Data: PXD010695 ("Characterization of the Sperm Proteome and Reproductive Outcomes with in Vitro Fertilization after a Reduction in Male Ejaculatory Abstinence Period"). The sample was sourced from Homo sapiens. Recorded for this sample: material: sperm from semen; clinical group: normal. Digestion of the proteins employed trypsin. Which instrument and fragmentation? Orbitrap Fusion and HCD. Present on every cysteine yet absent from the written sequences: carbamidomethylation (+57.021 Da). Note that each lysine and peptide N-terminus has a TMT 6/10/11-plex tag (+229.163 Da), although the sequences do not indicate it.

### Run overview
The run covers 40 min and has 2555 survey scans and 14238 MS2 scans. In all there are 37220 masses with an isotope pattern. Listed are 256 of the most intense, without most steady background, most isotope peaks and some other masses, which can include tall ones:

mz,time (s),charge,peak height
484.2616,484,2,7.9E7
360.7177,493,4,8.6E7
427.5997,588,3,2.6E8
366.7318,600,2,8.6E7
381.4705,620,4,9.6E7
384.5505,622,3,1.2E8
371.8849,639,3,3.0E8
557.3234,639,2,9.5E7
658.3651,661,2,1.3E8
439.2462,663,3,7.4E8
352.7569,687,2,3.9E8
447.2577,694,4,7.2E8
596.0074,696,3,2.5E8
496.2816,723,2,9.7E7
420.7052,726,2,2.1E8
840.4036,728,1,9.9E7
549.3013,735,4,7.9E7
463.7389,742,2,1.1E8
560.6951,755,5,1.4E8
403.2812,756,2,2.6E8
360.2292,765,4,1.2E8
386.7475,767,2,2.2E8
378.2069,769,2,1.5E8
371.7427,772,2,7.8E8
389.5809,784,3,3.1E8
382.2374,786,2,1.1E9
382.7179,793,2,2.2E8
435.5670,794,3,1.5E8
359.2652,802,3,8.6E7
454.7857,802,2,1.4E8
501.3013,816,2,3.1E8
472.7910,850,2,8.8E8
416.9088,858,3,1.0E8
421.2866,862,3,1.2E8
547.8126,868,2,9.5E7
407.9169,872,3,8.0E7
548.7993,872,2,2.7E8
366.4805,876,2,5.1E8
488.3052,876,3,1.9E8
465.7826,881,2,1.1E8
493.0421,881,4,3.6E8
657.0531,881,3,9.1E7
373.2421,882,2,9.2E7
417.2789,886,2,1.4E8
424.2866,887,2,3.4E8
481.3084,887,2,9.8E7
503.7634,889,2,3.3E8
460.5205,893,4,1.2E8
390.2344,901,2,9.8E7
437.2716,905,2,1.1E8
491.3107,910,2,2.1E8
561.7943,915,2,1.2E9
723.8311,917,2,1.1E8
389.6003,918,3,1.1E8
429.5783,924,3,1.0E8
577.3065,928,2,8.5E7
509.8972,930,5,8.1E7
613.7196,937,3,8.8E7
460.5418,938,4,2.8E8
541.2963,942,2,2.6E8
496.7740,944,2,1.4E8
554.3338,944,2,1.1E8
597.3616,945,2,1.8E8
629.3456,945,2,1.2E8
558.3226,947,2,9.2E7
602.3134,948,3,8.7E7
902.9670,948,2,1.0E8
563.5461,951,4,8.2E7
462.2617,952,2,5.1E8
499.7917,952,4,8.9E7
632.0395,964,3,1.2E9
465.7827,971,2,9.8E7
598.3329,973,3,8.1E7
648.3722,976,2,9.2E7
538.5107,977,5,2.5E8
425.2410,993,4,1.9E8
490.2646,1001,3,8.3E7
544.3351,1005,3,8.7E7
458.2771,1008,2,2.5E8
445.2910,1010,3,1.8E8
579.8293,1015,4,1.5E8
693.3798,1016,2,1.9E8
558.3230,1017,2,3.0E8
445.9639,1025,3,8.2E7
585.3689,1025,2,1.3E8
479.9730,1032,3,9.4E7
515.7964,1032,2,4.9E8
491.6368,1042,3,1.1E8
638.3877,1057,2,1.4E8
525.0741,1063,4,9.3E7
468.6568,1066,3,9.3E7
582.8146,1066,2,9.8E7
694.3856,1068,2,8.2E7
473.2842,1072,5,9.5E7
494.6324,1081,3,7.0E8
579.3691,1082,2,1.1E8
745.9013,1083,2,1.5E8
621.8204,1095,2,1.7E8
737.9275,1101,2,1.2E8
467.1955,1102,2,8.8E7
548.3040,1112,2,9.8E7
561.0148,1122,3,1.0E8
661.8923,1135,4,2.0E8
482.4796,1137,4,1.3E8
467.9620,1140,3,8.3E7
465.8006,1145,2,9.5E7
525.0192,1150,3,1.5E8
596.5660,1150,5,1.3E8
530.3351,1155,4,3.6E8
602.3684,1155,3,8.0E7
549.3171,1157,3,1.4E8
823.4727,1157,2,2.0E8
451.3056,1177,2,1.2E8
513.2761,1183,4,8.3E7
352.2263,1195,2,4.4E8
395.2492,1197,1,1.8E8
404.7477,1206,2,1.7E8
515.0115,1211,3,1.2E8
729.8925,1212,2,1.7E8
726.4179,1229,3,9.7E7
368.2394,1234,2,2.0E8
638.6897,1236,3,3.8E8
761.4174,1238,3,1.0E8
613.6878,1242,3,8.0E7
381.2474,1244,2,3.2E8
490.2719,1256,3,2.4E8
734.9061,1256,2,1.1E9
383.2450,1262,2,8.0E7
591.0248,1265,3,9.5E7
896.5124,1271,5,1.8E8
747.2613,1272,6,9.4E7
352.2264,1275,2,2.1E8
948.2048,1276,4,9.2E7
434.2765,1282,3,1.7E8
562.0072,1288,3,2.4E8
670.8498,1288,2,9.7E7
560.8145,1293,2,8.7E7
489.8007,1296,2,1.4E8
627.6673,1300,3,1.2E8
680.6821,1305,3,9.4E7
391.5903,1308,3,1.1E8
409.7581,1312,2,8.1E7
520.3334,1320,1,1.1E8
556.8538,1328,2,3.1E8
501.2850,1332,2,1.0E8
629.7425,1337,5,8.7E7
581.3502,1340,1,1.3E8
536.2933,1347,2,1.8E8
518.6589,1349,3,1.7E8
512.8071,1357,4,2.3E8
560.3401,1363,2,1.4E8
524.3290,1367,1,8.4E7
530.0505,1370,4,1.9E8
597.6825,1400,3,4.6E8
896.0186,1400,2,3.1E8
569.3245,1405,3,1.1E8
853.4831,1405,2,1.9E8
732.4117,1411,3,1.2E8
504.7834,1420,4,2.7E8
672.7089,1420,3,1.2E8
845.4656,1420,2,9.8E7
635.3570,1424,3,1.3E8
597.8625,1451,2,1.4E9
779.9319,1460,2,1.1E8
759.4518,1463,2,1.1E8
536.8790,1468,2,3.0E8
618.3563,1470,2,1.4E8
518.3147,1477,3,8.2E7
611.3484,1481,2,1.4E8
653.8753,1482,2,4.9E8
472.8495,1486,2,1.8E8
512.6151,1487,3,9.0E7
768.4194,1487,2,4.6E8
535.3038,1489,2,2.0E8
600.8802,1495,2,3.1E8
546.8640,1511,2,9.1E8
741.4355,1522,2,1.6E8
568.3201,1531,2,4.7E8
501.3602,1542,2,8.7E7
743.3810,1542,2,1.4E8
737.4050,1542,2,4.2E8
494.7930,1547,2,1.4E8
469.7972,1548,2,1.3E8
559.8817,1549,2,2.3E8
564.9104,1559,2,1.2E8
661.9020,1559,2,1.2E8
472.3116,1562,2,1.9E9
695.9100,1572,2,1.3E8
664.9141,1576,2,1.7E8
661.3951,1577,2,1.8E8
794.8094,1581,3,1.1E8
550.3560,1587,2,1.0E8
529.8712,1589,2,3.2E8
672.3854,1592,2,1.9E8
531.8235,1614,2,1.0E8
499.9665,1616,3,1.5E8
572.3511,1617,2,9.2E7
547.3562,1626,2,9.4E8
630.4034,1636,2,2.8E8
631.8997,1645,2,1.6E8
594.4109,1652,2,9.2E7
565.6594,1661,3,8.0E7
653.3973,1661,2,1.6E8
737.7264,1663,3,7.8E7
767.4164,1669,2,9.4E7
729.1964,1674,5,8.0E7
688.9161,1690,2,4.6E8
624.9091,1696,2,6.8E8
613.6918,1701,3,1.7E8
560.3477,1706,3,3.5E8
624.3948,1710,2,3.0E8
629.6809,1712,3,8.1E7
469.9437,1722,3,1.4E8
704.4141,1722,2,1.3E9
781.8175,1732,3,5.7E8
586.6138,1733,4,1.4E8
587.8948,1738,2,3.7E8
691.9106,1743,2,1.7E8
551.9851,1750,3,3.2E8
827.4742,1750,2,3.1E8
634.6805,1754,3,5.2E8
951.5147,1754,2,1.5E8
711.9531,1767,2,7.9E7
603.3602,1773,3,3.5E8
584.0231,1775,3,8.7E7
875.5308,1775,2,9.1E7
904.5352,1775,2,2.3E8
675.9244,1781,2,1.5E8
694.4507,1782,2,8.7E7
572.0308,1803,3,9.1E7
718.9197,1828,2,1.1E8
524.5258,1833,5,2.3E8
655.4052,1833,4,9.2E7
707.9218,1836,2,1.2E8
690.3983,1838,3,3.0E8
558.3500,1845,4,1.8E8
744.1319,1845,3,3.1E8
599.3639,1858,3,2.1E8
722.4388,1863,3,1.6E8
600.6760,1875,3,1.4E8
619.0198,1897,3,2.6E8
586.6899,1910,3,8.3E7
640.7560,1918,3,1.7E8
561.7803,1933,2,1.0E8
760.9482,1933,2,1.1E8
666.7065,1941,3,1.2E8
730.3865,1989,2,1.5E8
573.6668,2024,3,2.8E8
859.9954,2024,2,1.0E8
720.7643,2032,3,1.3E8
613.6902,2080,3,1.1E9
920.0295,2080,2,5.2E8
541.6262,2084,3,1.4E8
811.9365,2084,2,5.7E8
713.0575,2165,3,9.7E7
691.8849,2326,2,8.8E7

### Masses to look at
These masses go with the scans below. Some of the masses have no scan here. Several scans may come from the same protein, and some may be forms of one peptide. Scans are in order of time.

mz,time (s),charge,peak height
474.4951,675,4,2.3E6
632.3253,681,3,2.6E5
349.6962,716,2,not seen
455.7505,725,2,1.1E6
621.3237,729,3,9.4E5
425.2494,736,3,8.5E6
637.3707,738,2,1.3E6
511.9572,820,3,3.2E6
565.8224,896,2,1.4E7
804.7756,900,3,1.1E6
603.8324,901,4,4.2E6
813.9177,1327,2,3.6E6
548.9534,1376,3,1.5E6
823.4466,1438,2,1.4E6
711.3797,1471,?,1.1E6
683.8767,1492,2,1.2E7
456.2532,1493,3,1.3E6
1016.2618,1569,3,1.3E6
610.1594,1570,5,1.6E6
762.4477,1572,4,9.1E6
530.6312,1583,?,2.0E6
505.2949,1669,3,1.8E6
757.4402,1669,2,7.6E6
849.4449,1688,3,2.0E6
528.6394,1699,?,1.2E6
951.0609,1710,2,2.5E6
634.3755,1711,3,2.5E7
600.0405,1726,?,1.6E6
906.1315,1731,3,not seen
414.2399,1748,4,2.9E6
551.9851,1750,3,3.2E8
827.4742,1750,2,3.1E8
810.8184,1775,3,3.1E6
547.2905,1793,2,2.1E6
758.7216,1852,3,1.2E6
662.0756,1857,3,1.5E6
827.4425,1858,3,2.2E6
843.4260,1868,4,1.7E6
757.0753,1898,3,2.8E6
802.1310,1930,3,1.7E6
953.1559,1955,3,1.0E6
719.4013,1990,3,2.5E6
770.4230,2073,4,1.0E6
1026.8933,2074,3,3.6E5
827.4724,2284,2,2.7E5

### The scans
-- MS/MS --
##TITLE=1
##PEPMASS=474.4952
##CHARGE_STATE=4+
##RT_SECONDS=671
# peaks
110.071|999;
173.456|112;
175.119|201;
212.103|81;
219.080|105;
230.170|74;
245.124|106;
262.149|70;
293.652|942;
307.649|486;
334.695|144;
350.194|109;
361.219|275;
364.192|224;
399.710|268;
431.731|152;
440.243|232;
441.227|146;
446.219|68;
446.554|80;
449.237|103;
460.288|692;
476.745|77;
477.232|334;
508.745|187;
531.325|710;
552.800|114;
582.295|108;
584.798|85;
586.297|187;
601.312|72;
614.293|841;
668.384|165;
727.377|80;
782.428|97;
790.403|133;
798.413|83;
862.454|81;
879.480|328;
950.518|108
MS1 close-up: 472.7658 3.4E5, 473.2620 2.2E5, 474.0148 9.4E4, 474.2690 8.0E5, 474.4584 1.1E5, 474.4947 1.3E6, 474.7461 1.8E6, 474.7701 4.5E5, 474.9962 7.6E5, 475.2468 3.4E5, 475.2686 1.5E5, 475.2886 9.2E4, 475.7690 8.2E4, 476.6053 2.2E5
Fragment assignments: 110.071 = H immonium | 175.119 = y1 | 212.103 = int(PN) | 219.080 = int(AM[+15.9949]) | 230.170 = intact tag | 245.124 = y2-17 | 262.149 = y2 | 307.649 = b3(2+) | 334.695 = y6(2+) | 361.219 = y3 | 364.192 = b4(2+) | 399.710 = b5(2+) | 431.731 = y8-17(2+) | 440.243 = y8(2+) | 449.237 = a2 | 460.288 = y4 | 477.232 = b2 | 508.745 = b7(2+) | 531.325 = y5 | 552.800 = y11-64(2+) | 584.798 = y11(2+) | 586.297 = a3 | 614.293 = b3 | 668.384 = y6 | 727.377 = b4 | 782.428 = y7 | 798.413 = b5 | 862.454 = y8-17 | 879.480 = y8 | 950.518 = y9
Call: SCHLAM[+15.9949]APNHAVVSR [confident]

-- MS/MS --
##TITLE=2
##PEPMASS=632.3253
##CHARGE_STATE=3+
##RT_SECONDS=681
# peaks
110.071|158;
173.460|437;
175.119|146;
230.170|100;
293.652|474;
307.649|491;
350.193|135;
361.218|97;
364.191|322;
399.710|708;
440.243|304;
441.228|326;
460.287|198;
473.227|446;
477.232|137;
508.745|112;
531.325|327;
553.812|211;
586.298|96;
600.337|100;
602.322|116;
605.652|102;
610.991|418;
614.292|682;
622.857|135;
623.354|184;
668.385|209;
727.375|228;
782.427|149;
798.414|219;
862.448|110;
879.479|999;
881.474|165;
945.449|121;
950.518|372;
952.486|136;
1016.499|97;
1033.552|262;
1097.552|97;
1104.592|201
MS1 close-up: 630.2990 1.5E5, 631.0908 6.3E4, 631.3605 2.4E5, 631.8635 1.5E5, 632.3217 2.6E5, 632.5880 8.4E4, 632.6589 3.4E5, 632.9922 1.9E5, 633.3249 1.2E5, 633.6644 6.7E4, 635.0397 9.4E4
Same neutral mass as scan 1, at another charge and at about the same time. The peaks in common include that scan's y3, y4, y5, y6, y7, y8, y8(2+) and y9.
Fragment assignments: 110.071 = H immonium | 175.119 = y1 | 230.170 = intact tag | 307.649 = b3(2+) | 361.218 = y3 | 364.191 = b4(2+) | 399.710 = b5(2+) | 440.243 = y8(2+) | 460.287 = y4 | 473.227 = b6(2+) | 477.232 = b2 | 508.745 = b7(2+) | 531.325 = y5 | 586.298 = a3 | 610.991 = p-64(3+) | 614.292 = b3 | 668.385 = y6 | 727.375 = b4 | 782.427 = y7 | 798.414 = b5 | 862.448 = y8-17 | 879.479 = y8 | 945.449 = b6 | 950.518 = y9 | 952.486 = b7-64 | 1033.552 = y10-64 | 1097.552 = y10 | 1104.592 = y11-64
Call: SCHLAM[+15.9949]APNHAVVSR [confident]

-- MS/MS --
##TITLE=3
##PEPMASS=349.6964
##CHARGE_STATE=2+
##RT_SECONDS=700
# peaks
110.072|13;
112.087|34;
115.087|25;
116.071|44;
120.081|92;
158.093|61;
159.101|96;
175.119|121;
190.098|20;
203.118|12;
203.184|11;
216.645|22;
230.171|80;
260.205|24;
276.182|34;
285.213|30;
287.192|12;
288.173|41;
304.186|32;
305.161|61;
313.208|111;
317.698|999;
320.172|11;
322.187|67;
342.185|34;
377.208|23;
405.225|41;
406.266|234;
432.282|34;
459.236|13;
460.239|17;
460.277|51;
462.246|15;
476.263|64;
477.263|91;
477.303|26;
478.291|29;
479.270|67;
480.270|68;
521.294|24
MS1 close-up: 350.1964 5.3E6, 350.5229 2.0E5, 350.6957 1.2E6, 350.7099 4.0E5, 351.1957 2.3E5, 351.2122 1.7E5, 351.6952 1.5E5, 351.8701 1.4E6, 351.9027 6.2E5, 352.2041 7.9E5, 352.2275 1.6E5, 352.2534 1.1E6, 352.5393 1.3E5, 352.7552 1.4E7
Fragment assignments: none made
Call: no peptide assigned

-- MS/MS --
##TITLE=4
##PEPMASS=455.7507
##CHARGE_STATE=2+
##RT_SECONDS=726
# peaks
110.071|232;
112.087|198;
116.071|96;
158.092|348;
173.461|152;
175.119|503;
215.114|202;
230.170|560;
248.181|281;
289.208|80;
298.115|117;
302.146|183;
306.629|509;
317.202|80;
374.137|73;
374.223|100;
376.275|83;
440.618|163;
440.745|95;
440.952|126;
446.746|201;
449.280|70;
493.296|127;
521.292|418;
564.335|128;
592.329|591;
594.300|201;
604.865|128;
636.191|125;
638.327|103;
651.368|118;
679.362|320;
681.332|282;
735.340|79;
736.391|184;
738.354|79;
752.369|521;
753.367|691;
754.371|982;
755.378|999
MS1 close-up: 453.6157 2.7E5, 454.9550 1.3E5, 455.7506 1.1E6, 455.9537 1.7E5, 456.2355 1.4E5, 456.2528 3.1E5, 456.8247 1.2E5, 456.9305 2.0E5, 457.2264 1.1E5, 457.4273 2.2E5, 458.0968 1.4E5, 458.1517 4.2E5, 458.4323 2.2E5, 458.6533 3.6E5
Fragment assignments: 112.087 = R-17 immonium | 158.092 = y1-17 | 175.119 = y1 | 215.114 = y2-17 | 230.170 = intact tag | 289.208 = a1 | 302.146 = y3-17 | 317.202 = b1 | 374.223 = b2 | 446.746 = p-18(2+) | 493.296 = a3 | 521.292 = b3 | 564.335 = a4 | 592.329 = b4 | 594.300 = y6 | 651.368 = a5 | 679.362 = b5
Call: SGFASGR [confident]

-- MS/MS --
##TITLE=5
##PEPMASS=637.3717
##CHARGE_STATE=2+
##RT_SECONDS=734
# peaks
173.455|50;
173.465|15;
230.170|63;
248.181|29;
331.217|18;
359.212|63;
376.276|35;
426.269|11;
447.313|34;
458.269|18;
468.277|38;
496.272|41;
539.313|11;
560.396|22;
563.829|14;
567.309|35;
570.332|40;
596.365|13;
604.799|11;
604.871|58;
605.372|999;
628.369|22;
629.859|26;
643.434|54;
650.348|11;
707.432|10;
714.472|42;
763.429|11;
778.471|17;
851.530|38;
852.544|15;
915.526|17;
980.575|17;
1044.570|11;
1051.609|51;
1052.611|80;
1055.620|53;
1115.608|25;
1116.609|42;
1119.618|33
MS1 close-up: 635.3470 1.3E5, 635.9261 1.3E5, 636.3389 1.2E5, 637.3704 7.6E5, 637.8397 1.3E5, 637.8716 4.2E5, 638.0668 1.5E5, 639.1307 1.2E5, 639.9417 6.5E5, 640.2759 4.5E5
Fragment assignments: 230.170 = intact tag | 331.217 = a1 | 359.212 = b1 | 376.276 = y1 | 426.269 = y6-64(2+) | 447.313 = y2 | 458.269 = y6(2+) | 468.277 = a2 | 496.272 = b2 | 539.313 = a3 | 560.396 = y3 | 567.309 = b3 | 605.372 = p-64(2+) | 628.369 = p-18(2+) | 643.434 = y4-64 | 650.348 = b4-64 | 707.432 = y4 | 714.472 = y5-64 | 763.429 = b5-64 | 778.471 = y5 | 851.530 = y6-64 | 915.526 = y6
Call: EHAM[+15.9949]LAK [confident]

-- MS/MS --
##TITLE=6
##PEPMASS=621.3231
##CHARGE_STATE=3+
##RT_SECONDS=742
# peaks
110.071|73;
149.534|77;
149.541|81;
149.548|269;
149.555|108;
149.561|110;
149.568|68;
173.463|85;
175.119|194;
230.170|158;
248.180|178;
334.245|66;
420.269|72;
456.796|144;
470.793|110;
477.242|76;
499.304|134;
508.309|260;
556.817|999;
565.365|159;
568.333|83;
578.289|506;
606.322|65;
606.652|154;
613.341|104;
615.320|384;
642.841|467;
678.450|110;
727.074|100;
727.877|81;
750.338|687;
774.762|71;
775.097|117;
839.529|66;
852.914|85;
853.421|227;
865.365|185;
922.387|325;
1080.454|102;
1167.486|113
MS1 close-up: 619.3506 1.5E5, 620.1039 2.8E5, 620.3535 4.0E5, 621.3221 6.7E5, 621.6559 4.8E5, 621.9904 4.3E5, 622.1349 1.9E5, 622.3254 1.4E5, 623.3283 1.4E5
Fragment assignments: 175.119 = y1 | 230.170 = intact tag | 420.269 = b6(2+) | 470.793 = b7(2+) | 477.242 = y4 | 499.304 = b8(2+) | 556.817 = b9(2+) | 565.365 = b3-17 | 578.289 = y5 | 615.320 = p-18(3+) | 642.841 = b11(2+) | 678.450 = b4-17 | 727.877 = b13-18(2+) | 750.338 = y7 | 839.529 = b6 | 865.365 = y8 | 922.387 = y9 | 1080.454 = y11 | 1167.486 = y12
Call: RPVLSGTGN[+0.9840]GDTSQSR [confident]

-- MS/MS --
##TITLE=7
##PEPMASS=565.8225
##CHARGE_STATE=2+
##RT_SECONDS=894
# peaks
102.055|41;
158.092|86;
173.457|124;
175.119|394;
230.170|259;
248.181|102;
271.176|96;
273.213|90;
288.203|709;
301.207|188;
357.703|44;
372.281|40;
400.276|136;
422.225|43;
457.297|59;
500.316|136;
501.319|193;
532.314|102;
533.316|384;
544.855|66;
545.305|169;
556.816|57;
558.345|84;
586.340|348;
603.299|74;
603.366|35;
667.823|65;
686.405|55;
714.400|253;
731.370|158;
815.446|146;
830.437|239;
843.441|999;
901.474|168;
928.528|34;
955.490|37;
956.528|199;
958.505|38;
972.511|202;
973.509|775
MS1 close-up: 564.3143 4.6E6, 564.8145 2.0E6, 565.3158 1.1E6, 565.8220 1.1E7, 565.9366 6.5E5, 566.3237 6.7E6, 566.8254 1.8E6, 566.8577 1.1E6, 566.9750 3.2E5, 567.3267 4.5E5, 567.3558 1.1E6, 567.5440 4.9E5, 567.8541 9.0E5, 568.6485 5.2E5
Fragment assignments: 102.055 = E immonium | 158.092 = y1-17 | 175.119 = y1 | 230.170 = intact tag | 271.176 = y2-17 | 273.213 = a1 | 288.203 = y2 | 301.207 = b1 | 372.281 = a2 | 400.276 = b2 | 457.297 = b3 | 545.305 = y4 | 556.816 = p-18(2+) | 558.345 = a4 | 586.340 = b4 | 686.405 = a5 | 714.400 = b5 | 731.370 = y6 | 815.446 = a6 | 830.437 = y7 | 843.441 = b6 | 928.528 = a7 | 956.528 = b7
Call: AVGEQELR [confident]

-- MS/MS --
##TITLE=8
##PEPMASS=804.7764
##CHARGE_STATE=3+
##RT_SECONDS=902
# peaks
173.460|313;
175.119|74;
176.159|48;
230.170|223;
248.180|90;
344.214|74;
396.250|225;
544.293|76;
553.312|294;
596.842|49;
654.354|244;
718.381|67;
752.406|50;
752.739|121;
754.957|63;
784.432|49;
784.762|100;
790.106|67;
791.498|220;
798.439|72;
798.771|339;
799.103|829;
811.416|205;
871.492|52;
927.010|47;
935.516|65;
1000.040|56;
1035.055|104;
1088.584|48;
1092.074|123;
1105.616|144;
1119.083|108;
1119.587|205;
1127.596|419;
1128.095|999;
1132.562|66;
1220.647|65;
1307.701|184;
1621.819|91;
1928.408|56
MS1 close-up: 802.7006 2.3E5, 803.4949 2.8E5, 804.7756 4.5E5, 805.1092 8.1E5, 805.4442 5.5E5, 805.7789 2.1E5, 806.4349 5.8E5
Fragment assignments: 175.119 = y1 | 230.170 = intact tag | 344.214 = b1 | 396.250 = y5(2+) | 544.293 = b3 | 553.312 = y8(2+) | 596.842 = b6(2+) | 654.354 = b7(2+) | 718.381 = b8(2+) | 791.498 = y5 | 798.771 = p-18(3+) | 799.103 = p-17(3+) | 811.416 = b10(2+) | 1035.055 = y14(2+) | 1088.584 = y8-17 | 1105.616 = y8 | 1220.647 = y9 | 1307.701 = b7 | 1621.819 = b10
Call: NAEQYKDQADKASTR [confident]

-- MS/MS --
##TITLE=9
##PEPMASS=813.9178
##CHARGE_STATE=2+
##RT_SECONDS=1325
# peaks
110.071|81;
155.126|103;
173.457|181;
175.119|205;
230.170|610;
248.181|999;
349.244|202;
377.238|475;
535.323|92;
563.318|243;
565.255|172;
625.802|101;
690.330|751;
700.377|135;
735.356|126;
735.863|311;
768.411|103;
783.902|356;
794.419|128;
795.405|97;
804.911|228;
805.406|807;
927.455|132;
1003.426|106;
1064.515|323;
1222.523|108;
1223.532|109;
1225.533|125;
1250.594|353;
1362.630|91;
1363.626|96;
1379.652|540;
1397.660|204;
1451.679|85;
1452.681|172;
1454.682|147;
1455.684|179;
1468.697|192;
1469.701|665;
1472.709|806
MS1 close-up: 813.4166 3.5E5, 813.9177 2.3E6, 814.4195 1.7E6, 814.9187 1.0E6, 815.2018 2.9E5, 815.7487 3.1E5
Fragment assignments: none made
Call: none found

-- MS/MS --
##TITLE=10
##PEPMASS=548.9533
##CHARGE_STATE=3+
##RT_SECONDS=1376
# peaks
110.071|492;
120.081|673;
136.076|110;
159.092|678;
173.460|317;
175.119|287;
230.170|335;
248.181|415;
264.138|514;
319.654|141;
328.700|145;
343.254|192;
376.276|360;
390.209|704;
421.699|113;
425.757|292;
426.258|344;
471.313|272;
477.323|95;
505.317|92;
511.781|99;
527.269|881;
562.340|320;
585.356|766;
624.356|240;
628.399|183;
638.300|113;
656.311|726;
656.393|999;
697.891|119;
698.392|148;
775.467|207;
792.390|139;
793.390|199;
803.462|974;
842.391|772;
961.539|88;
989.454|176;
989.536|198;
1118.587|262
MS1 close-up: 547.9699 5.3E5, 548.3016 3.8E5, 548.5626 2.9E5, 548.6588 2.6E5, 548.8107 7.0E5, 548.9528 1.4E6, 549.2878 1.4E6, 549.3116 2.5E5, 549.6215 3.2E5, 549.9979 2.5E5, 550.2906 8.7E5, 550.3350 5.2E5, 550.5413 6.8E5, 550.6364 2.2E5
Fragment assignments: 110.071 = H immonium | 120.081 = F immonium | 159.092 = W immonium | 175.119 = y1 | 230.170 = intact tag | 264.138 = y5(2+) | 319.654 = y6-18(2+) | 343.254 = b1 | 390.209 = y4 | 421.699 = y7(2+) | 471.313 = b2 | 527.269 = y5 | 585.356 = b3 | 628.399 = a4 | 638.300 = y6-18 | 656.311 = y6 | 656.393 = b4 | 775.467 = a5 | 803.462 = b5 | 842.391 = y7 | 989.454 = y8 | 989.536 = b6 | 1118.587 = b7
Call: LQNAFWEHGASR [confident]

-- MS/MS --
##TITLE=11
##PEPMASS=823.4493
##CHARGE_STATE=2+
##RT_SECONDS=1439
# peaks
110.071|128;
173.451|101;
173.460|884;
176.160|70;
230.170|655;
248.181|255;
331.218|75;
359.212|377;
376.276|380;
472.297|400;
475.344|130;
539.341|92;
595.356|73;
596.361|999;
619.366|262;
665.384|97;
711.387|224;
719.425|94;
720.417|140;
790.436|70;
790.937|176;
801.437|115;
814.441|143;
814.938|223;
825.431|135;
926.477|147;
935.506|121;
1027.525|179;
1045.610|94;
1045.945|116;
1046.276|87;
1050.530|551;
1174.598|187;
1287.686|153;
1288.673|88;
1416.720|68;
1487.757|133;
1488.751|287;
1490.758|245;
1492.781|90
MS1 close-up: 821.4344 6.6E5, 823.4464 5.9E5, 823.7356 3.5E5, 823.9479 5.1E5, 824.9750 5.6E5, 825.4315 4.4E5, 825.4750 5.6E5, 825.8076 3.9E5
Fragment assignments: 230.170 = intact tag | 331.218 = a1 | 359.212 = b1 | 376.276 = y1 | 472.297 = b2 | 539.341 = y2 | 596.361 = y3 | 619.366 = b3 | 711.387 = y4 | 720.417 = b4 | 814.441 = p-18(2+) | 814.938 = p-17(2+) | 825.431 = y5 | 926.477 = y6 | 935.506 = b6 | 1027.525 = y7 | 1050.530 = b7 | 1174.598 = y8 | 1287.686 = y9
Call: EIFTTNN[+0.9840]GYK [confident]

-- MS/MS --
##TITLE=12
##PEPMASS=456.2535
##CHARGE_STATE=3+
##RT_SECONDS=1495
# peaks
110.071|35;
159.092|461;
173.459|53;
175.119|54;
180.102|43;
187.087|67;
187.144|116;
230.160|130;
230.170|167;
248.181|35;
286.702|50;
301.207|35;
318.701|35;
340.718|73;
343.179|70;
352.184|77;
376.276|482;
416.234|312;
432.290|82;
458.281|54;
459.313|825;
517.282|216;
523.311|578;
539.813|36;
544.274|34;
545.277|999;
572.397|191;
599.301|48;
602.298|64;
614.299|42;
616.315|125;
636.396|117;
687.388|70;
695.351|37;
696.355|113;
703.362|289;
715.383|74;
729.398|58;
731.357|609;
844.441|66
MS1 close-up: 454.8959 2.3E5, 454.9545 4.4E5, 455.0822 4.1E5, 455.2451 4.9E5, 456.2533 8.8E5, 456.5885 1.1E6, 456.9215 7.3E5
Fragment assignments: 159.092 = W immonium | 230.170 = intact tag | 286.702 = y3-64(2+) | 301.207 = b1 | 318.701 = y3(2+) | 376.276 = y1 | 416.234 = b2 | 459.313 = y2-64 | 517.282 = a3 | 523.311 = y2 | 545.277 = b3 | 572.397 = y3-64 | 636.396 = y3 | 703.362 = a4 | 731.357 = b4 | 844.441 = b5
Call: ADEWLM[+15.9949]K [confident]

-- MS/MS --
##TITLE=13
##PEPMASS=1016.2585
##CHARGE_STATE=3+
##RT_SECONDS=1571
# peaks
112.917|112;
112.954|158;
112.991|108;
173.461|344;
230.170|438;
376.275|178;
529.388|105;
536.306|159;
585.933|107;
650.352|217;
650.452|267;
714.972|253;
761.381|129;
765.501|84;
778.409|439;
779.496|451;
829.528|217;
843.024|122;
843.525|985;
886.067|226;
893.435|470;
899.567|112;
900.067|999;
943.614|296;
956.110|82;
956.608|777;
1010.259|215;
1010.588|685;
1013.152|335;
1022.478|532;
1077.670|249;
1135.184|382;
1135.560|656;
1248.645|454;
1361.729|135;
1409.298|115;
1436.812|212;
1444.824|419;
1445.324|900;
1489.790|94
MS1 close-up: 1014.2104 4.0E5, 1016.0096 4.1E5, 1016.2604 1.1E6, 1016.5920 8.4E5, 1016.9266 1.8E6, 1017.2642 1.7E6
Fragment assignments: 230.170 = intact tag | 376.275 = y1 | 529.388 = b3(2+) | 536.306 = y2 | 585.933 = b4(2+) | 650.352 = y3 | 650.452 = b5(2+) | 714.972 = b6(2+) | 761.381 = y4-17 | 778.409 = y4 | 779.496 = b7(2+) | 843.525 = b8(2+) | 893.435 = y5 | 900.067 = b9(2+) | 956.608 = b10(2+) | 1010.259 = p-18(3+) | 1010.588 = p-17(3+) | 1013.152 = b11(2+) | 1022.478 = y6 | 1077.670 = b12(2+) | 1135.184 = b13(2+) | 1135.560 = y7 | 1248.645 = y8 | 1361.729 = y9 | 1489.790 = y10
Call: LKKLEEEQIILEDQNCK [confident]

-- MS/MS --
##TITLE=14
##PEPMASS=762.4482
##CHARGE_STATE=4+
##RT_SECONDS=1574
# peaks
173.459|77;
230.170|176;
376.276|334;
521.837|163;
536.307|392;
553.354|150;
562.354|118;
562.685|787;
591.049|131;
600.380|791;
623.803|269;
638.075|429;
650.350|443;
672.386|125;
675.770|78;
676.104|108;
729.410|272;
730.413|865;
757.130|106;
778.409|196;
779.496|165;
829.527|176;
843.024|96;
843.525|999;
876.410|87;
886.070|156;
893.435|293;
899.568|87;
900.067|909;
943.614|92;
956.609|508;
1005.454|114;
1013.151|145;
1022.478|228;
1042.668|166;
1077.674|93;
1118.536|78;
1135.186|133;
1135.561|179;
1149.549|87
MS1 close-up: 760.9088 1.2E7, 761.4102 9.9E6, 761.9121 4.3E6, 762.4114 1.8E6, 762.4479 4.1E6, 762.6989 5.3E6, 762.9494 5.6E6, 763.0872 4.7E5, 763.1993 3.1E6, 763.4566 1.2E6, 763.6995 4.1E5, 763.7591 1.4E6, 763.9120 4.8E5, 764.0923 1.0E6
Same neutral mass as scan 13, in a different charge state and at about the same time. Recurring here: that scan's b13(2+), y1, y2, y3, y4, y5, y6 and y7.
Fragment assignments: 230.170 = intact tag | 376.276 = y1 | 536.307 = y2 | 562.685 = b8(3+) | 600.380 = b9(3+) | 638.075 = b10(3+) | 650.350 = y3 | 675.770 = b11(3+) | 676.104 = b11(3+) iso1 | 757.130 = b13(3+) | 778.409 = y4 | 779.496 = b7(2+) | 843.525 = b8(2+) | 876.410 = y5-17 | 893.435 = y5 | 900.067 = b9(2+) | 956.609 = b10(2+) | 1005.454 = y6-17 | 1013.151 = b11(2+) | 1022.478 = y6 | 1077.674 = b12(2+) | 1118.536 = y7-17 | 1135.186 = b13(2+) | 1135.561 = y7
Call: LKKLEEEQIILEDQNCK [confident]

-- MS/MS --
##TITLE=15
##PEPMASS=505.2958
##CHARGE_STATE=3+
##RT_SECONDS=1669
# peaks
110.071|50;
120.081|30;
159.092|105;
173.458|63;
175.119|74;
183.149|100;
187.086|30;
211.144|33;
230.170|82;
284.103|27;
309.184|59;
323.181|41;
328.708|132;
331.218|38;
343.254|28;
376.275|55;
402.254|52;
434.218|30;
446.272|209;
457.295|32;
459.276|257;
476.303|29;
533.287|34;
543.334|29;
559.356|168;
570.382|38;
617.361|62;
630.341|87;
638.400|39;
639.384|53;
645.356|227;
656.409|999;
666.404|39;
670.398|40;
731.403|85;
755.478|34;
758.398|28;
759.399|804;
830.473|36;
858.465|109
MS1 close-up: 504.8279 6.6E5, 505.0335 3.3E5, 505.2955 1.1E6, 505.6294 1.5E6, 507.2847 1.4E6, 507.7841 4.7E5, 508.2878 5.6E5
Fragment assignments: 159.092 = W immonium | 175.119 = y1 | 183.149 = int(PI-28) | 211.144 = int(PI) | 230.170 = intact tag | 328.708 = y6(2+) | 331.218 = b1 | 402.254 = b2 | 446.272 = y4 | 459.276 = b3 | 559.356 = y5 | 617.361 = a4 | 638.400 = y6-18 | 639.384 = y6-17 | 645.356 = b4 | 656.409 = y6 | 731.403 = a5 | 755.478 = y7 | 759.399 = b5 | 830.473 = a6 | 858.465 = b6
Call: TAGWNVPIGTLR [confident]

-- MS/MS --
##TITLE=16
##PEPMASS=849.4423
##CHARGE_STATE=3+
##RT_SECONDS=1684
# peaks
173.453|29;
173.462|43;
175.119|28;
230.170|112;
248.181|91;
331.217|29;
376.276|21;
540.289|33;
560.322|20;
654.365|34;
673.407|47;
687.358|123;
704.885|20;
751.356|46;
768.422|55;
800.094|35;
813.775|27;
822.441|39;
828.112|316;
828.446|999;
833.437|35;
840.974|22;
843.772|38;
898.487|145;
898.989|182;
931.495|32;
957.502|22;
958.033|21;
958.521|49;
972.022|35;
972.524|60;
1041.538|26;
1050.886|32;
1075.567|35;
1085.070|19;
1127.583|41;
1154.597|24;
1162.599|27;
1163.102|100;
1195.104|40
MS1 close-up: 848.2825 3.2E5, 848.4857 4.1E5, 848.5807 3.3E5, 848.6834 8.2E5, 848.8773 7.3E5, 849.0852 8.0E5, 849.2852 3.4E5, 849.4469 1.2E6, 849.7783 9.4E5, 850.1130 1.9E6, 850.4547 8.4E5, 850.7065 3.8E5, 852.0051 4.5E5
Fragment assignments: 175.119 = y1 | 230.170 = intact tag | 331.217 = b1 | 540.289 = y5-64 | 560.322 = b4 | 673.407 = b5 | 687.358 = y6-64 | 751.356 = y6 | 828.112 = p-64(3+) | 833.437 = b6 | 840.974 = b11(2+) | 843.772 = p-17(3+) | 898.487 = b12(2+) | 898.989 = b12(2+) iso1 | 972.022 = b13(2+) | 972.524 = b13(2+) iso1 | 1075.567 = b8
Call: TAGTICLETFKDFPQM[+15.9949]GR [confident]

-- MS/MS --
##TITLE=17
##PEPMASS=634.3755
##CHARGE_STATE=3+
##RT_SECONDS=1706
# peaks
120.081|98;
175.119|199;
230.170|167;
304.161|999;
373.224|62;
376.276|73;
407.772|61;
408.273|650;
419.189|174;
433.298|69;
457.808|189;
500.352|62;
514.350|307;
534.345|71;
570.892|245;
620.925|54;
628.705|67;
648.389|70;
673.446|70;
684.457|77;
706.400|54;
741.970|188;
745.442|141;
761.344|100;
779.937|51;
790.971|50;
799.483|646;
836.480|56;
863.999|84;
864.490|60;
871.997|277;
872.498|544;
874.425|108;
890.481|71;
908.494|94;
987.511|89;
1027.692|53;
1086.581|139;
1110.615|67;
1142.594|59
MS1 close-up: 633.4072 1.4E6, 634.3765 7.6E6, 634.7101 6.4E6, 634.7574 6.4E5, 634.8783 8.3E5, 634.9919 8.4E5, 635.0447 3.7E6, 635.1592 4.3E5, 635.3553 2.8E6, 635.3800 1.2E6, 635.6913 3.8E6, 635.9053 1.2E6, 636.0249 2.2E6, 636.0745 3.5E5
Fragment assignments: 175.119 = y1 | 230.170 = intact tag | 304.161 = y2 | 408.273 = b3(2+) | 419.189 = y3 | 457.808 = b4(2+) | 514.350 = b5(2+) | 570.892 = b6(2+) | 628.705 = p-17(3+) | 684.457 = b8(2+) | 741.970 = b9(2+) | 761.344 = y6 | 779.937 = y11(2+) | 790.971 = b10-17(2+) | 799.483 = b10(2+) | 863.999 = b11(2+) | 874.425 = y7 | 987.511 = y8 | 1027.692 = b5 | 1086.581 = y9
Call: LKDVLLQVDDER [confident]

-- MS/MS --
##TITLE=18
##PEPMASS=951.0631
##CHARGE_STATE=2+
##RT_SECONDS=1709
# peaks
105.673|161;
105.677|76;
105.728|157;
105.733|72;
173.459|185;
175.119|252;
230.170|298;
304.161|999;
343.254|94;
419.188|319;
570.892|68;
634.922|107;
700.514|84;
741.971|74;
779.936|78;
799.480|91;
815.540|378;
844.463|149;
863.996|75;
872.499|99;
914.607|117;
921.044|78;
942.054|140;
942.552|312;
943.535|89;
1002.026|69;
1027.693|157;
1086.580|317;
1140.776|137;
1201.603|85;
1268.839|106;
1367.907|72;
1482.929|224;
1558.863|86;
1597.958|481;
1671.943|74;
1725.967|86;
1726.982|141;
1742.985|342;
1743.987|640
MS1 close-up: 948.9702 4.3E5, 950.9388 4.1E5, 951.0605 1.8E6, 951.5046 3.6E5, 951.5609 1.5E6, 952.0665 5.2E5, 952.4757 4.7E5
Same neutral mass as scan 17, in a different charge state and at about the same time. The peaks in common include scan 17's b9(2+), b10(2+), b11(2+), y1, y2, y3, y9 and y11(2+).
Fragment assignments: 175.119 = y1 | 230.170 = intact tag | 304.161 = y2 | 343.254 = b1 | 419.188 = y3 | 570.892 = b6(2+) | 634.922 = b7(2+) | 700.514 = b2 | 741.971 = b9(2+) | 779.936 = y11(2+) | 799.480 = b10(2+) | 815.540 = b3 | 863.996 = b11(2+) | 914.607 = b4 | 942.054 = p-18(2+) | 942.552 = p-17(2+) | 1027.693 = b5 | 1086.580 = y9 | 1140.776 = b6 | 1201.603 = y10 | 1268.839 = b7 | 1367.907 = b8 | 1482.929 = b9 | 1558.863 = y11 | 1597.958 = b10
Call: LKDVLLQVDDER [confident]

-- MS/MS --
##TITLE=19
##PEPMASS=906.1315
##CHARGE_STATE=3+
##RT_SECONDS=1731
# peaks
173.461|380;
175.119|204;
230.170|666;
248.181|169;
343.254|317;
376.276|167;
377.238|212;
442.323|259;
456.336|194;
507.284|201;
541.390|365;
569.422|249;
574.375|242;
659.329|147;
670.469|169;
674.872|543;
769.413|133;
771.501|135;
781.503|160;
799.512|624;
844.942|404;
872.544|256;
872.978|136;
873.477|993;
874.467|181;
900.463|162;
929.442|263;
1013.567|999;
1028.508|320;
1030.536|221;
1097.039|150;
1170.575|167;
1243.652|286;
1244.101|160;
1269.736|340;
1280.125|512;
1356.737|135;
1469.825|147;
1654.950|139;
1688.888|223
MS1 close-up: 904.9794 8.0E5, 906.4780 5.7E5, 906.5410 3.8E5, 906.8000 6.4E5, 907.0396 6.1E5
Fragment assignments: 175.119 = y1 | 230.170 = intact tag | 377.238 = b1 | 659.329 = y5 | 674.872 = y9(2+) | 769.413 = b5 | 844.942 = y13(2+) | 929.442 = b6 | 1028.508 = b7 | 1097.039 = y18(2+) | 1170.575 = y19(2+) | 1688.888 = y13
Call: FFSASCVPGADKGQFPNLCR [probable]

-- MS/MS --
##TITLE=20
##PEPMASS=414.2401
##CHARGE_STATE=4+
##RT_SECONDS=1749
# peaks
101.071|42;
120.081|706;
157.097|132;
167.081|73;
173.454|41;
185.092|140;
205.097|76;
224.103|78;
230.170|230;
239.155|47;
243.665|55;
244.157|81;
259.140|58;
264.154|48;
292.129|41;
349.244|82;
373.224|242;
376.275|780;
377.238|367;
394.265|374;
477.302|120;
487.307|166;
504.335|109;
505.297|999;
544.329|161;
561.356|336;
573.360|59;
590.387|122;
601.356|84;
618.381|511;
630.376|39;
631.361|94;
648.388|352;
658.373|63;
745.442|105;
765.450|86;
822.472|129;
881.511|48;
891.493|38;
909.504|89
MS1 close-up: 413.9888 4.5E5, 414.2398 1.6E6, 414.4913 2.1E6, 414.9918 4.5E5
Fragment assignments: 101.071 = Q immonium | 120.081 = F immonium | 157.097 = int(SP-28) | 167.081 = int(SP-18) | 185.092 = int(SP) | 205.097 = int(FG) | 230.170 = intact tag | 244.157 = y2-17(2+) | 292.129 = int(FGS) | 349.244 = a1 | 373.224 = y5(2+) | 376.275 = y1 | 377.238 = b1 | 477.302 = a2 | 487.307 = y2-17 | 504.335 = y2 | 505.297 = b2 | 544.329 = y3-17 | 561.356 = y3 | 590.387 = a3 | 601.356 = b3-17 | 618.381 = b3 | 630.376 = y4-18 | 631.361 = y4-17 | 648.388 = y4 | 745.442 = y5 | 765.450 = b4 | 822.472 = b5 | 881.511 = a6 | 891.493 = b6-18 | 909.504 = b6
Call: FQLFGSPSGQK [confident]

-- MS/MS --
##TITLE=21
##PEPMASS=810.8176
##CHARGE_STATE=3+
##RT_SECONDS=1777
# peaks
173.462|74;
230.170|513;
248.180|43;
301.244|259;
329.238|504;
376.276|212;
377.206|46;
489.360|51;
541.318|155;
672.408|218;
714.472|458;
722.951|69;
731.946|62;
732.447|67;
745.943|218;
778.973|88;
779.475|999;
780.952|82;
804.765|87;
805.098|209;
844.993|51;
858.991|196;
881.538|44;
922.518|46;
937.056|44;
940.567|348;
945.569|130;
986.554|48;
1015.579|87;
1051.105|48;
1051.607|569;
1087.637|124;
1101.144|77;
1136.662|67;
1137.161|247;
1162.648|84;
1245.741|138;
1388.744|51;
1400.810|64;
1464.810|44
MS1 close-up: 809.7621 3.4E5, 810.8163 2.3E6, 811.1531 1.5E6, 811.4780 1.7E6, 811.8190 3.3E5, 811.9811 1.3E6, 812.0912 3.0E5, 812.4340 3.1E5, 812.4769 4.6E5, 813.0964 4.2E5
Fragment assignments: 230.170 = intact tag | 301.244 = a1 | 329.238 = b1 | 376.276 = y1 | 489.360 = y2 | 541.318 = b3 | 672.408 = b8(2+) | 714.472 = y5 | 722.951 = y9(2+) | 745.943 = b9(2+) | 858.991 = b11(2+) | 881.538 = y12(2+) | 937.056 = y13-17(2+) | 940.567 = y7 | 945.569 = y13(2+) | 986.554 = b7 | 1051.607 = y15(2+) | 1087.637 = y8
Call: VPDQGFIKFPEPGAIK [confident]

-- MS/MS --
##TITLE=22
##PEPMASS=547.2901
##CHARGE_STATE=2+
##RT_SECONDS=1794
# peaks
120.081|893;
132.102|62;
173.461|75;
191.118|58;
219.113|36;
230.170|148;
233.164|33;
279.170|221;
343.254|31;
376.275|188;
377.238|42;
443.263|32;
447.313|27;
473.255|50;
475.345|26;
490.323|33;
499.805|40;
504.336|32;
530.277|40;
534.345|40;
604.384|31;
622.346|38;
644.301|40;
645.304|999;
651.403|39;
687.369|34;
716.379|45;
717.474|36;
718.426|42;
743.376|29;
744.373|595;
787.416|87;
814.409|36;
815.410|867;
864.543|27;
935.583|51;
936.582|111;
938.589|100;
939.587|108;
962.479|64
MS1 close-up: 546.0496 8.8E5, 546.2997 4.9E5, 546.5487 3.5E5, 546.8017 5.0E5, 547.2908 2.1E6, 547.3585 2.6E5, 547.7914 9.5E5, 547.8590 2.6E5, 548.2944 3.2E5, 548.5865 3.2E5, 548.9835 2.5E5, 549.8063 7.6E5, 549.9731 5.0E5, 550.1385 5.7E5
Fragment assignments: 120.081 = F immonium | 132.102 = y1 | 191.118 = int(AF-28) | 219.113 = int(AF) | 230.170 = intact tag | 279.170 = y2 | 473.255 = b3 | 530.277 = b4 | 645.304 = b5 | 716.379 = a6 | 744.373 = b6 | 787.416 = a7 | 815.410 = b7 | 962.479 = b8
Call: DGAGDVAFI [confident]

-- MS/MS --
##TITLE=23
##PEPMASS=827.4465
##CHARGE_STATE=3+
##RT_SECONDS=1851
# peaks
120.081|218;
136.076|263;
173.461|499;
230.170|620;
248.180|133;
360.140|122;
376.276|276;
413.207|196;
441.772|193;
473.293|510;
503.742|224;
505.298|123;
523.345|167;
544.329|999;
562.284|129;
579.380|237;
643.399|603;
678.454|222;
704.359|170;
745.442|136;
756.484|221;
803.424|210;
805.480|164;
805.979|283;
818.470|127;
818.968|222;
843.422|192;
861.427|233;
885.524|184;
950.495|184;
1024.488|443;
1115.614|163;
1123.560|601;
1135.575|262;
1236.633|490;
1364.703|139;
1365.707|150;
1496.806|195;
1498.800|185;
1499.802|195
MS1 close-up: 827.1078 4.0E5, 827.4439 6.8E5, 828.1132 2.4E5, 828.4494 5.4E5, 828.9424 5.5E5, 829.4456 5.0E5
Fragment assignments: 120.081 = F immonium | 230.170 = intact tag | 360.140 = int(TEE) | 441.772 = b6(2+) | 579.380 = b3 | 678.454 = b4 | 704.359 = y6 | 803.424 = y7 | 950.495 = y8 | 1135.575 = y10 | 1236.633 = y11 | 1365.707 = y12-18
Call: HLVVFGASGFTGQFVTEEVAR [probable]

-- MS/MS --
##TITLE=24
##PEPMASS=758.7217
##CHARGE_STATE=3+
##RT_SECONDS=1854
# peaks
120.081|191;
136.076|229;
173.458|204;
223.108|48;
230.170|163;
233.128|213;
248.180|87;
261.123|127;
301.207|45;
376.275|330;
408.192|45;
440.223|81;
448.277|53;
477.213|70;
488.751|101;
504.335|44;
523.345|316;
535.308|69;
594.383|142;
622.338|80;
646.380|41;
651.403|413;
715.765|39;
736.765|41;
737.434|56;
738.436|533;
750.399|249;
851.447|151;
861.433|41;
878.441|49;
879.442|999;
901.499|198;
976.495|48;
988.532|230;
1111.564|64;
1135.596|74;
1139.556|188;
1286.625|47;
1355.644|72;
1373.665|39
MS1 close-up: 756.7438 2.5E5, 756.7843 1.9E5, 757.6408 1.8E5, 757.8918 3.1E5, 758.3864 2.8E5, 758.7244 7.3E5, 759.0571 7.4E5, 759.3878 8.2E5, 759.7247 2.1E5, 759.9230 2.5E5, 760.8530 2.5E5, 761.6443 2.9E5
Fragment assignments: 120.081 = F immonium | 136.076 = Y immonium | 230.170 = intact tag | 233.128 = int(PY-28) | 261.123 = int(PY) | 301.207 = b1 | 376.275 = y1 | 408.192 = int(PYF) | 448.277 = b2 | 523.345 = y2 | 535.308 = b3 | 594.383 = y3 | 622.338 = b4 | 651.403 = y4 | 738.436 = y5 | 750.399 = b5 | 851.447 = a6 | 861.433 = b6-18 | 879.442 = b6 | 901.499 = y6 | 976.495 = b7 | 988.532 = y7 | 1111.564 = a8 | 1135.596 = y8 | 1139.556 = b8 | 1286.625 = b9 | 1355.644 = b10-18 | 1373.665 = b10
Call: AFSSQEPYFSYSGAFK [confident]

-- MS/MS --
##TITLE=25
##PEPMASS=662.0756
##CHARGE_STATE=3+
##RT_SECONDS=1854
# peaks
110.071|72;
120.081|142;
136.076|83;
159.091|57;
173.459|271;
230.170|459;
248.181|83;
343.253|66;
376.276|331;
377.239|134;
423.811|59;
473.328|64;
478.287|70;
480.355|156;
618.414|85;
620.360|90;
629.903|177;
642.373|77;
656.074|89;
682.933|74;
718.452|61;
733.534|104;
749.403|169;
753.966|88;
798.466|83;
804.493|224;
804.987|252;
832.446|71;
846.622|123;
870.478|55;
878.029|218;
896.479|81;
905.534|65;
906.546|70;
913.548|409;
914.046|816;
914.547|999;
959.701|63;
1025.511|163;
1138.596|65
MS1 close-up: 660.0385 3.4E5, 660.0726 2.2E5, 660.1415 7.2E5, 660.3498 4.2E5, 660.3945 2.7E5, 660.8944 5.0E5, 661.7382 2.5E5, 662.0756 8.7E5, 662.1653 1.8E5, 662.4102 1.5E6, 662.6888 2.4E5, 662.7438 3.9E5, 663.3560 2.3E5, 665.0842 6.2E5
Fragment assignments: 120.081 = F immonium | 230.170 = intact tag | 376.276 = y1 | 377.239 = b1 | 423.811 = y3(2+) | 478.287 = b2 | 480.355 = y4(2+) | 618.414 = y6(2+) | 620.360 = b4 | 656.074 = p-18(3+) | 682.933 = y7(2+) | 718.452 = y8(2+) | 733.534 = y2 | 749.403 = b5 | 753.966 = y9(2+) | 804.493 = y10(2+) | 846.622 = y3 | 896.479 = b6 | 959.701 = y4 | 1025.511 = b7 | 1138.596 = b8
Call: FTAAEFEILKK [confident]

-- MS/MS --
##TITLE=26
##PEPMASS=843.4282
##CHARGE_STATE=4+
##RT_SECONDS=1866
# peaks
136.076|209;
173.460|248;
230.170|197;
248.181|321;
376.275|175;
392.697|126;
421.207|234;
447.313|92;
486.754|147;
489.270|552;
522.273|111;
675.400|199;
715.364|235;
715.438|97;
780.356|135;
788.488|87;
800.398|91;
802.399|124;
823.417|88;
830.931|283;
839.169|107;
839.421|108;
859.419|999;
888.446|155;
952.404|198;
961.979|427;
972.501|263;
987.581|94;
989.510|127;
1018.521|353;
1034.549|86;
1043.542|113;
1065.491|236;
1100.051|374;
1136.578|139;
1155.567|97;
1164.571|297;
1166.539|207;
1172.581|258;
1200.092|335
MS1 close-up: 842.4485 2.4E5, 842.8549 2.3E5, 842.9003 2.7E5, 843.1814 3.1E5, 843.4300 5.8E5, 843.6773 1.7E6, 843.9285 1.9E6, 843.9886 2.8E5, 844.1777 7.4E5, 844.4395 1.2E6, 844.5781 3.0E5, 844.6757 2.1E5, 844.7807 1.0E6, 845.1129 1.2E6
Fragment assignments: none made
Call: no confident match

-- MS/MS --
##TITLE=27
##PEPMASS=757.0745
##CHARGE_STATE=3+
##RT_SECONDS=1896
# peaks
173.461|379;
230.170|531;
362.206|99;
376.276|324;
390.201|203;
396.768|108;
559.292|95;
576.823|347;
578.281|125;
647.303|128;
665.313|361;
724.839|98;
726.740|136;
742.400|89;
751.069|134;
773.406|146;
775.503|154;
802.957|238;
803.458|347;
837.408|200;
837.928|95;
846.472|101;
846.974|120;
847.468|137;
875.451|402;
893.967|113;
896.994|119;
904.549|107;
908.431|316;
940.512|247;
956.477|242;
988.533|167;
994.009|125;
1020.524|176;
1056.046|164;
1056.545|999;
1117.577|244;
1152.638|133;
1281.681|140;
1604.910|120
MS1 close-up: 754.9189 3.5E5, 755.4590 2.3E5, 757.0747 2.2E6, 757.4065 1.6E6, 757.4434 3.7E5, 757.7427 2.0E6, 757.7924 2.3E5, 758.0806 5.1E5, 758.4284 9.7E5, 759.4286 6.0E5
Fragment assignments: 230.170 = intact tag | 362.206 = a1 | 376.276 = y1 | 390.201 = b1 | 396.768 = y4(2+) | 576.823 = y7(2+) | 578.281 = b3 | 647.303 = b4-18 | 665.313 = b4 | 751.069 = p-18(3+) | 775.503 = y4-17 | 802.957 = y11(2+) | 803.458 = y11(2+) iso1 | 846.472 = y12(2+) | 846.974 = y12(2+) iso1 | 875.451 = b6 | 896.994 = y13(2+) | 904.549 = y5-17 | 940.512 = y14(2+) | 988.533 = b7 | 1117.577 = b8 | 1152.638 = y7 | 1281.681 = y8 | 1604.910 = y11
Call: CSTSPLLEACEFLRK [confident]

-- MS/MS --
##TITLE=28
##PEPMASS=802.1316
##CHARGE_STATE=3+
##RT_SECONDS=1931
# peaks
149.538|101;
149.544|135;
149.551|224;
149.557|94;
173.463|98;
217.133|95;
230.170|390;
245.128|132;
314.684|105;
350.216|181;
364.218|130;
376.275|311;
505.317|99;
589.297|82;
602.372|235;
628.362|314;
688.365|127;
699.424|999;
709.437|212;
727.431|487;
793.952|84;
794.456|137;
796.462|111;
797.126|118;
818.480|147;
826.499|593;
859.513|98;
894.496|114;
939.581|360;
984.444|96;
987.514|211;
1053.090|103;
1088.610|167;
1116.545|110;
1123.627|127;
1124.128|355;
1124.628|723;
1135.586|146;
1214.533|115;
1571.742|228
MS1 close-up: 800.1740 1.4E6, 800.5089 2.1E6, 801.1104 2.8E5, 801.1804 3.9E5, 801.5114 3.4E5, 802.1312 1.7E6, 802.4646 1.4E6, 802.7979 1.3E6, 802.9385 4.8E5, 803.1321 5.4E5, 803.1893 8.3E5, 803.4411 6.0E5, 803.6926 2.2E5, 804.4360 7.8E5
Fragment assignments: 230.170 = intact tag | 376.275 = y1 | 505.317 = y2 | 589.297 = b3 | 688.365 = b4 | 709.437 = y8(2+) | 793.952 = b10(2+) | 794.456 = b10(2+) iso1 | 818.480 = y5 | 987.514 = b7 | 1116.545 = b8
Call: ACQVALDEIKAEIEK [confident]

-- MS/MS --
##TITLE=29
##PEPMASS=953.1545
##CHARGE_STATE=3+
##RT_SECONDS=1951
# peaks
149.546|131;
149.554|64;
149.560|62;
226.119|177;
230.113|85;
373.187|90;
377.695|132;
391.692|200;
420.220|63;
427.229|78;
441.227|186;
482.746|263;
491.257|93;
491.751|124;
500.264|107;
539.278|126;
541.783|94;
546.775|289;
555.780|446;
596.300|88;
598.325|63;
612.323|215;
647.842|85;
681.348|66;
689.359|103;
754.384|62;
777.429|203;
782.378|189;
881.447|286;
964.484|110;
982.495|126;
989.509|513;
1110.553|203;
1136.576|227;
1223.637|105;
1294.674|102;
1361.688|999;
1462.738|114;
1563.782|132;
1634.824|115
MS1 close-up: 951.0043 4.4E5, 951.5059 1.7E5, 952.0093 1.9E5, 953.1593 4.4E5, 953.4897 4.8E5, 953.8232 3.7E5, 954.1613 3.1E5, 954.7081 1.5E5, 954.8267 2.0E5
Fragment assignments: 226.119 = int(PQ) | 230.113 = int(TQ) | 373.187 = int(PQF) | 391.692 = b5(2+) | 420.220 = y4 | 441.227 = b6(2+) | 482.746 = b7-18(2+) | 491.751 = b7(2+) | 539.278 = b3 | 546.775 = b8-18(2+) | 555.780 = b8(2+) | 596.300 = b4 | 612.323 = b9(2+) | 647.842 = b10(2+) | 681.348 = y12(2+) | 689.359 = b11-18(2+) | 754.384 = a5 | 777.429 = y7 | 782.378 = b5 | 881.447 = b6 | 964.484 = b7-18 | 982.495 = b7 | 989.509 = y9 | 1110.553 = b8 | 1136.576 = y10 | 1223.637 = b9 | 1294.674 = b10 | 1361.688 = y12 | 1462.738 = y13 | 1563.782 = y14 | 1634.824 = y15
Call: GHN[+0.9840]GWVTQIATTPQFPDMILSASR [probable]

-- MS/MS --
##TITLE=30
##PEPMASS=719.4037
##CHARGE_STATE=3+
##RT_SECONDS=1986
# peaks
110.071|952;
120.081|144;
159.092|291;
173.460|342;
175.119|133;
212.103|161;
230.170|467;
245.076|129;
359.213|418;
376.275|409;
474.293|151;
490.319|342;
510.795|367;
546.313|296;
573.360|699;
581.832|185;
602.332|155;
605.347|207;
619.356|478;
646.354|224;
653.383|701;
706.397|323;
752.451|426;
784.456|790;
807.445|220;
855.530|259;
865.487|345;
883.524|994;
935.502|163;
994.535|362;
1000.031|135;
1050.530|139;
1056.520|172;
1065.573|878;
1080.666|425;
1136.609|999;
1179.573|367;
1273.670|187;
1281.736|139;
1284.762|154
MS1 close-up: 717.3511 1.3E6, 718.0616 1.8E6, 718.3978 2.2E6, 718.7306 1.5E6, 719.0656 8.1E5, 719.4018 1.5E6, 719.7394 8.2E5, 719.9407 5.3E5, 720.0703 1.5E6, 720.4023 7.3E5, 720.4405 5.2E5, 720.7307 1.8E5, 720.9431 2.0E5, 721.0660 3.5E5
Fragment assignments: 110.071 = H immonium | 120.081 = F immonium | 175.119 = y1 | 212.103 = int(PN) | 230.170 = intact tag | 474.293 = b2 | 510.795 = b7(2+) | 546.313 = b8(2+) | 573.360 = b3 | 581.832 = b9(2+) | 602.332 = y5-17 | 619.356 = y5 | 646.354 = b10(2+) | 784.456 = b5 | 855.530 = a6 | 865.487 = y7 | 883.524 = b6 | 994.535 = y8 | 1065.573 = y9 | 1136.609 = y10 | 1273.670 = y11
Call: PFVPNVHAAEFVPSFLR [confident]

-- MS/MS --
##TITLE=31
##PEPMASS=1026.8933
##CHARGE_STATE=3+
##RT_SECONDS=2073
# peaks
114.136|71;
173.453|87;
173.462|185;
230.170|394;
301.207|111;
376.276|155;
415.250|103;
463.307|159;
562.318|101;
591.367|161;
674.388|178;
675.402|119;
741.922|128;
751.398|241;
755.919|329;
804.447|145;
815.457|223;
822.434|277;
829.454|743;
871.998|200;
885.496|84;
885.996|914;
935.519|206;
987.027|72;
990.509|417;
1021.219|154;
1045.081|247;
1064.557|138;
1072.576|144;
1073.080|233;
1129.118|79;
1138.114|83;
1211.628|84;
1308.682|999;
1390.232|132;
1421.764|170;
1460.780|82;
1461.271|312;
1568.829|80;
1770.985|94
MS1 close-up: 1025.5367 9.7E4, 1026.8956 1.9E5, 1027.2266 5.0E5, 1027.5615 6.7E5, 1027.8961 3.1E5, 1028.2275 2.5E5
Fragment assignments: 230.170 = intact tag | 301.207 = b1 | 376.276 = y1 | 415.250 = b2 | 463.307 = y2 | 562.318 = b3 | 591.367 = y3 | 674.388 = b8(2+) | 675.402 = b4 | 751.398 = y4 | 755.919 = b9(2+) | 804.447 = b5 | 822.434 = y5 | 829.454 = b10(2+) | 885.996 = b11(2+) | 935.519 = y6 | 990.509 = b7 | 1021.219 = p-17(3+) | 1045.081 = y13(2+) | 1064.557 = y7 | 1072.576 = b14(2+) | 1073.080 = b14(2+) iso1 | 1129.118 = b15(2+) | 1138.114 = y15(2+) | 1211.628 = y8 | 1308.682 = y9 | 1421.764 = y10 | 1568.829 = y11 | 1770.985 = b11
Call: ANFIEADKYFLPFELACQSK [confident]

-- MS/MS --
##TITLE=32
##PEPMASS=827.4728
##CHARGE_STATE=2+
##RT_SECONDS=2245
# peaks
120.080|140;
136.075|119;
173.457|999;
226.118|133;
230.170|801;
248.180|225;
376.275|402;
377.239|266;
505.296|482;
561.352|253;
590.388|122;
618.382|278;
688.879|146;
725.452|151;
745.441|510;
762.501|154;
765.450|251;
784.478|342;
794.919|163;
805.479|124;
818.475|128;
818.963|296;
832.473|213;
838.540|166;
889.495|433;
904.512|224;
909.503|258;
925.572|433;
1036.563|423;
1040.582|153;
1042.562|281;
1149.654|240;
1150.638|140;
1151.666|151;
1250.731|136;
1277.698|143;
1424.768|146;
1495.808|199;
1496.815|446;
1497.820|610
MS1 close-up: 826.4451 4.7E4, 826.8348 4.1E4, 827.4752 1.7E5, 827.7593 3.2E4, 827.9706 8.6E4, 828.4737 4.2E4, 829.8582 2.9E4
The same neutral mass as scan 20, at another charge, but 8 min later. Shared peaks include that scan's b1, b2, b3, b4, b6, y1, y3 and y5.
Fragment assignments: 120.080 = F immonium | 230.170 = intact tag | 376.275 = y1 | 377.239 = b1 | 505.296 = b2 | 561.352 = y3 | 590.388 = a3 | 618.382 = b3 | 745.441 = y5 | 765.450 = b4 | 818.963 = p-17(2+) | 832.473 = y6 | 889.495 = y7 | 909.503 = b6 | 1036.563 = y8 | 1149.654 = y9 | 1277.698 = y10
Call: FQLFGSPSGQK [confident]

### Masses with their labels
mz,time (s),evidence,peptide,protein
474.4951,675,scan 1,SCHLAM[+15.9949]APNHAVVSR,LTF
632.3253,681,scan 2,SCHLAM[+15.9949]APNHAVVSR,LTF
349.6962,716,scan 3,no label,-
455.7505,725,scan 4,SGFASGR,DDX4
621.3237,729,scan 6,RPVLSGTGN[+0.9840]GDTSQSR,DDX4
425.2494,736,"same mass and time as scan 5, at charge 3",EHAM[+15.9949]LAK,GSPT2 (or a close relative)
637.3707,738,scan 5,EHAM[+15.9949]LAK,GSPT2 (or a close relative)
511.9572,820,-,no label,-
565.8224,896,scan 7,AVGEQELR,LTF
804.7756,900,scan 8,NAEQYKDQADKASTR,MYH9
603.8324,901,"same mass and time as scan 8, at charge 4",NAEQYKDQADKASTR,MYH9
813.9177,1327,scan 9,no label,-
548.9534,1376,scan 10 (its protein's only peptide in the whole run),LQNAFWEHGASR,PPP1R13L (rests on one peptide)
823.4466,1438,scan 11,EIFTTNN[+0.9840]GYK,IFT52
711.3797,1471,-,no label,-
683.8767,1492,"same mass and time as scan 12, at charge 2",ADEWLM[+15.9949]K,MYH9 (or a close relative)
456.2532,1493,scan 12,ADEWLM[+15.9949]K,MYH9 (or a close relative)
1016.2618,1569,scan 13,LKKLEEEQIILEDQNCK,MYH9
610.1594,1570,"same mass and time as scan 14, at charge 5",LKKLEEEQIILEDQNCK,MYH9
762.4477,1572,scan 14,LKKLEEEQIILEDQNCK,MYH9
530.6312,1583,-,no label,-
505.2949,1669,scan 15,TAGWNVPIGTLR,LTF
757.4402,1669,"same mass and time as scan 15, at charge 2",TAGWNVPIGTLR,LTF
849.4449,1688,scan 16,TAGTICLETFKDFPQM[+15.9949]GR,GSPT2 (or a close relative)
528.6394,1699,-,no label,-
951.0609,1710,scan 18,LKDVLLQVDDER,MYH9
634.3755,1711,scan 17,LKDVLLQVDDER,MYH9
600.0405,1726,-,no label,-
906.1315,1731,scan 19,FFSASCVPGADKGQFPNLCR,LTF
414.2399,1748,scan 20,FQLFGSPSGQK,LTF
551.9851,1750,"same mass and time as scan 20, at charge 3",FQLFGSPSGQK,LTF
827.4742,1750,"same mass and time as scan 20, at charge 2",FQLFGSPSGQK,LTF
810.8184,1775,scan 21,VPDQGFIKFPEPGAIK,SPRR3
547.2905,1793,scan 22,DGAGDVAFI,LTF
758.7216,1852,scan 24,AFSSQEPYFSYSGAFK,LTF
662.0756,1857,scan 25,FTAAEFEILKK,IFT52
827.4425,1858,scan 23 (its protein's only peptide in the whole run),HLVVFGASGFTGQFVTEEVAR,SCCPDH (rests on one peptide)
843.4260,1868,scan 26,no label,-
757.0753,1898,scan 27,CSTSPLLEACEFLRK,LTF
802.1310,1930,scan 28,ACQVALDEIKAEIEK,ARFGEF2
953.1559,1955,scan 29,GHN[+0.9840]GWVTQIATTPQFPDMILSASR,RACK1
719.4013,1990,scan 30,PFVPNVHAAEFVPSFLR,GSPT2 (or a close relative)
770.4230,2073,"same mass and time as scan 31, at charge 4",ANFIEADKYFLPFELACQSK,ARFGEF2
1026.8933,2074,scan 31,ANFIEADKYFLPFELACQSK,ARFGEF2
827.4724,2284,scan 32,FQLFGSPSGQK,LTF

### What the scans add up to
- Scans 1, 2, 7, 15, 19, 20, 22, 24, 27 and 32: 8 peptides of Lactotransferrin (LTF, P02788). These scans cover residues 141-152, 171-190, 201-216, 220-228, 305-315, 368-375, 607-621 and 696-710 of its 710 residues.
- Scans 4 and 6: 2 peptides of Probable ATP-dependent RNA helicase DDX4 (DDX4, Q9NQI0). These scans cover residues 57-63 and 186-201 of its 724 residues.
- Scans 5, 16 and 30: 3 peptides of Eukaryotic peptide chain release factor GTP-binding subunit ERF3B (GSPT2, Q8IYD1). These scans cover residues 58-74, 331-337 and 588-605 of its 628 residues. Each could also come from a close relative.
- Scans 8, 12, 13, 14, 17 and 18: 4 peptides of Myosin-9 (MYH9, P35579). These scans cover residues 581-587, 973-989, 1844-1855 and 1857-1871 of its 1960 residues. 1 of the peptides could also come from a close relative.
- Scans 11 and 25: 2 peptides of Intraflagellar transport protein 52 homolog (IFT52, Q9Y366). These scans cover residues 17-26 and 65-75 of its 437 residues.
- Scans 28 and 31: 2 peptides of Brefeldin A-inhibited guanine nucleotide-exchange protein 2 (ARFGEF2, Q9Y6D5). These scans cover residues 35-49 and 60-79 of its 1785 residues.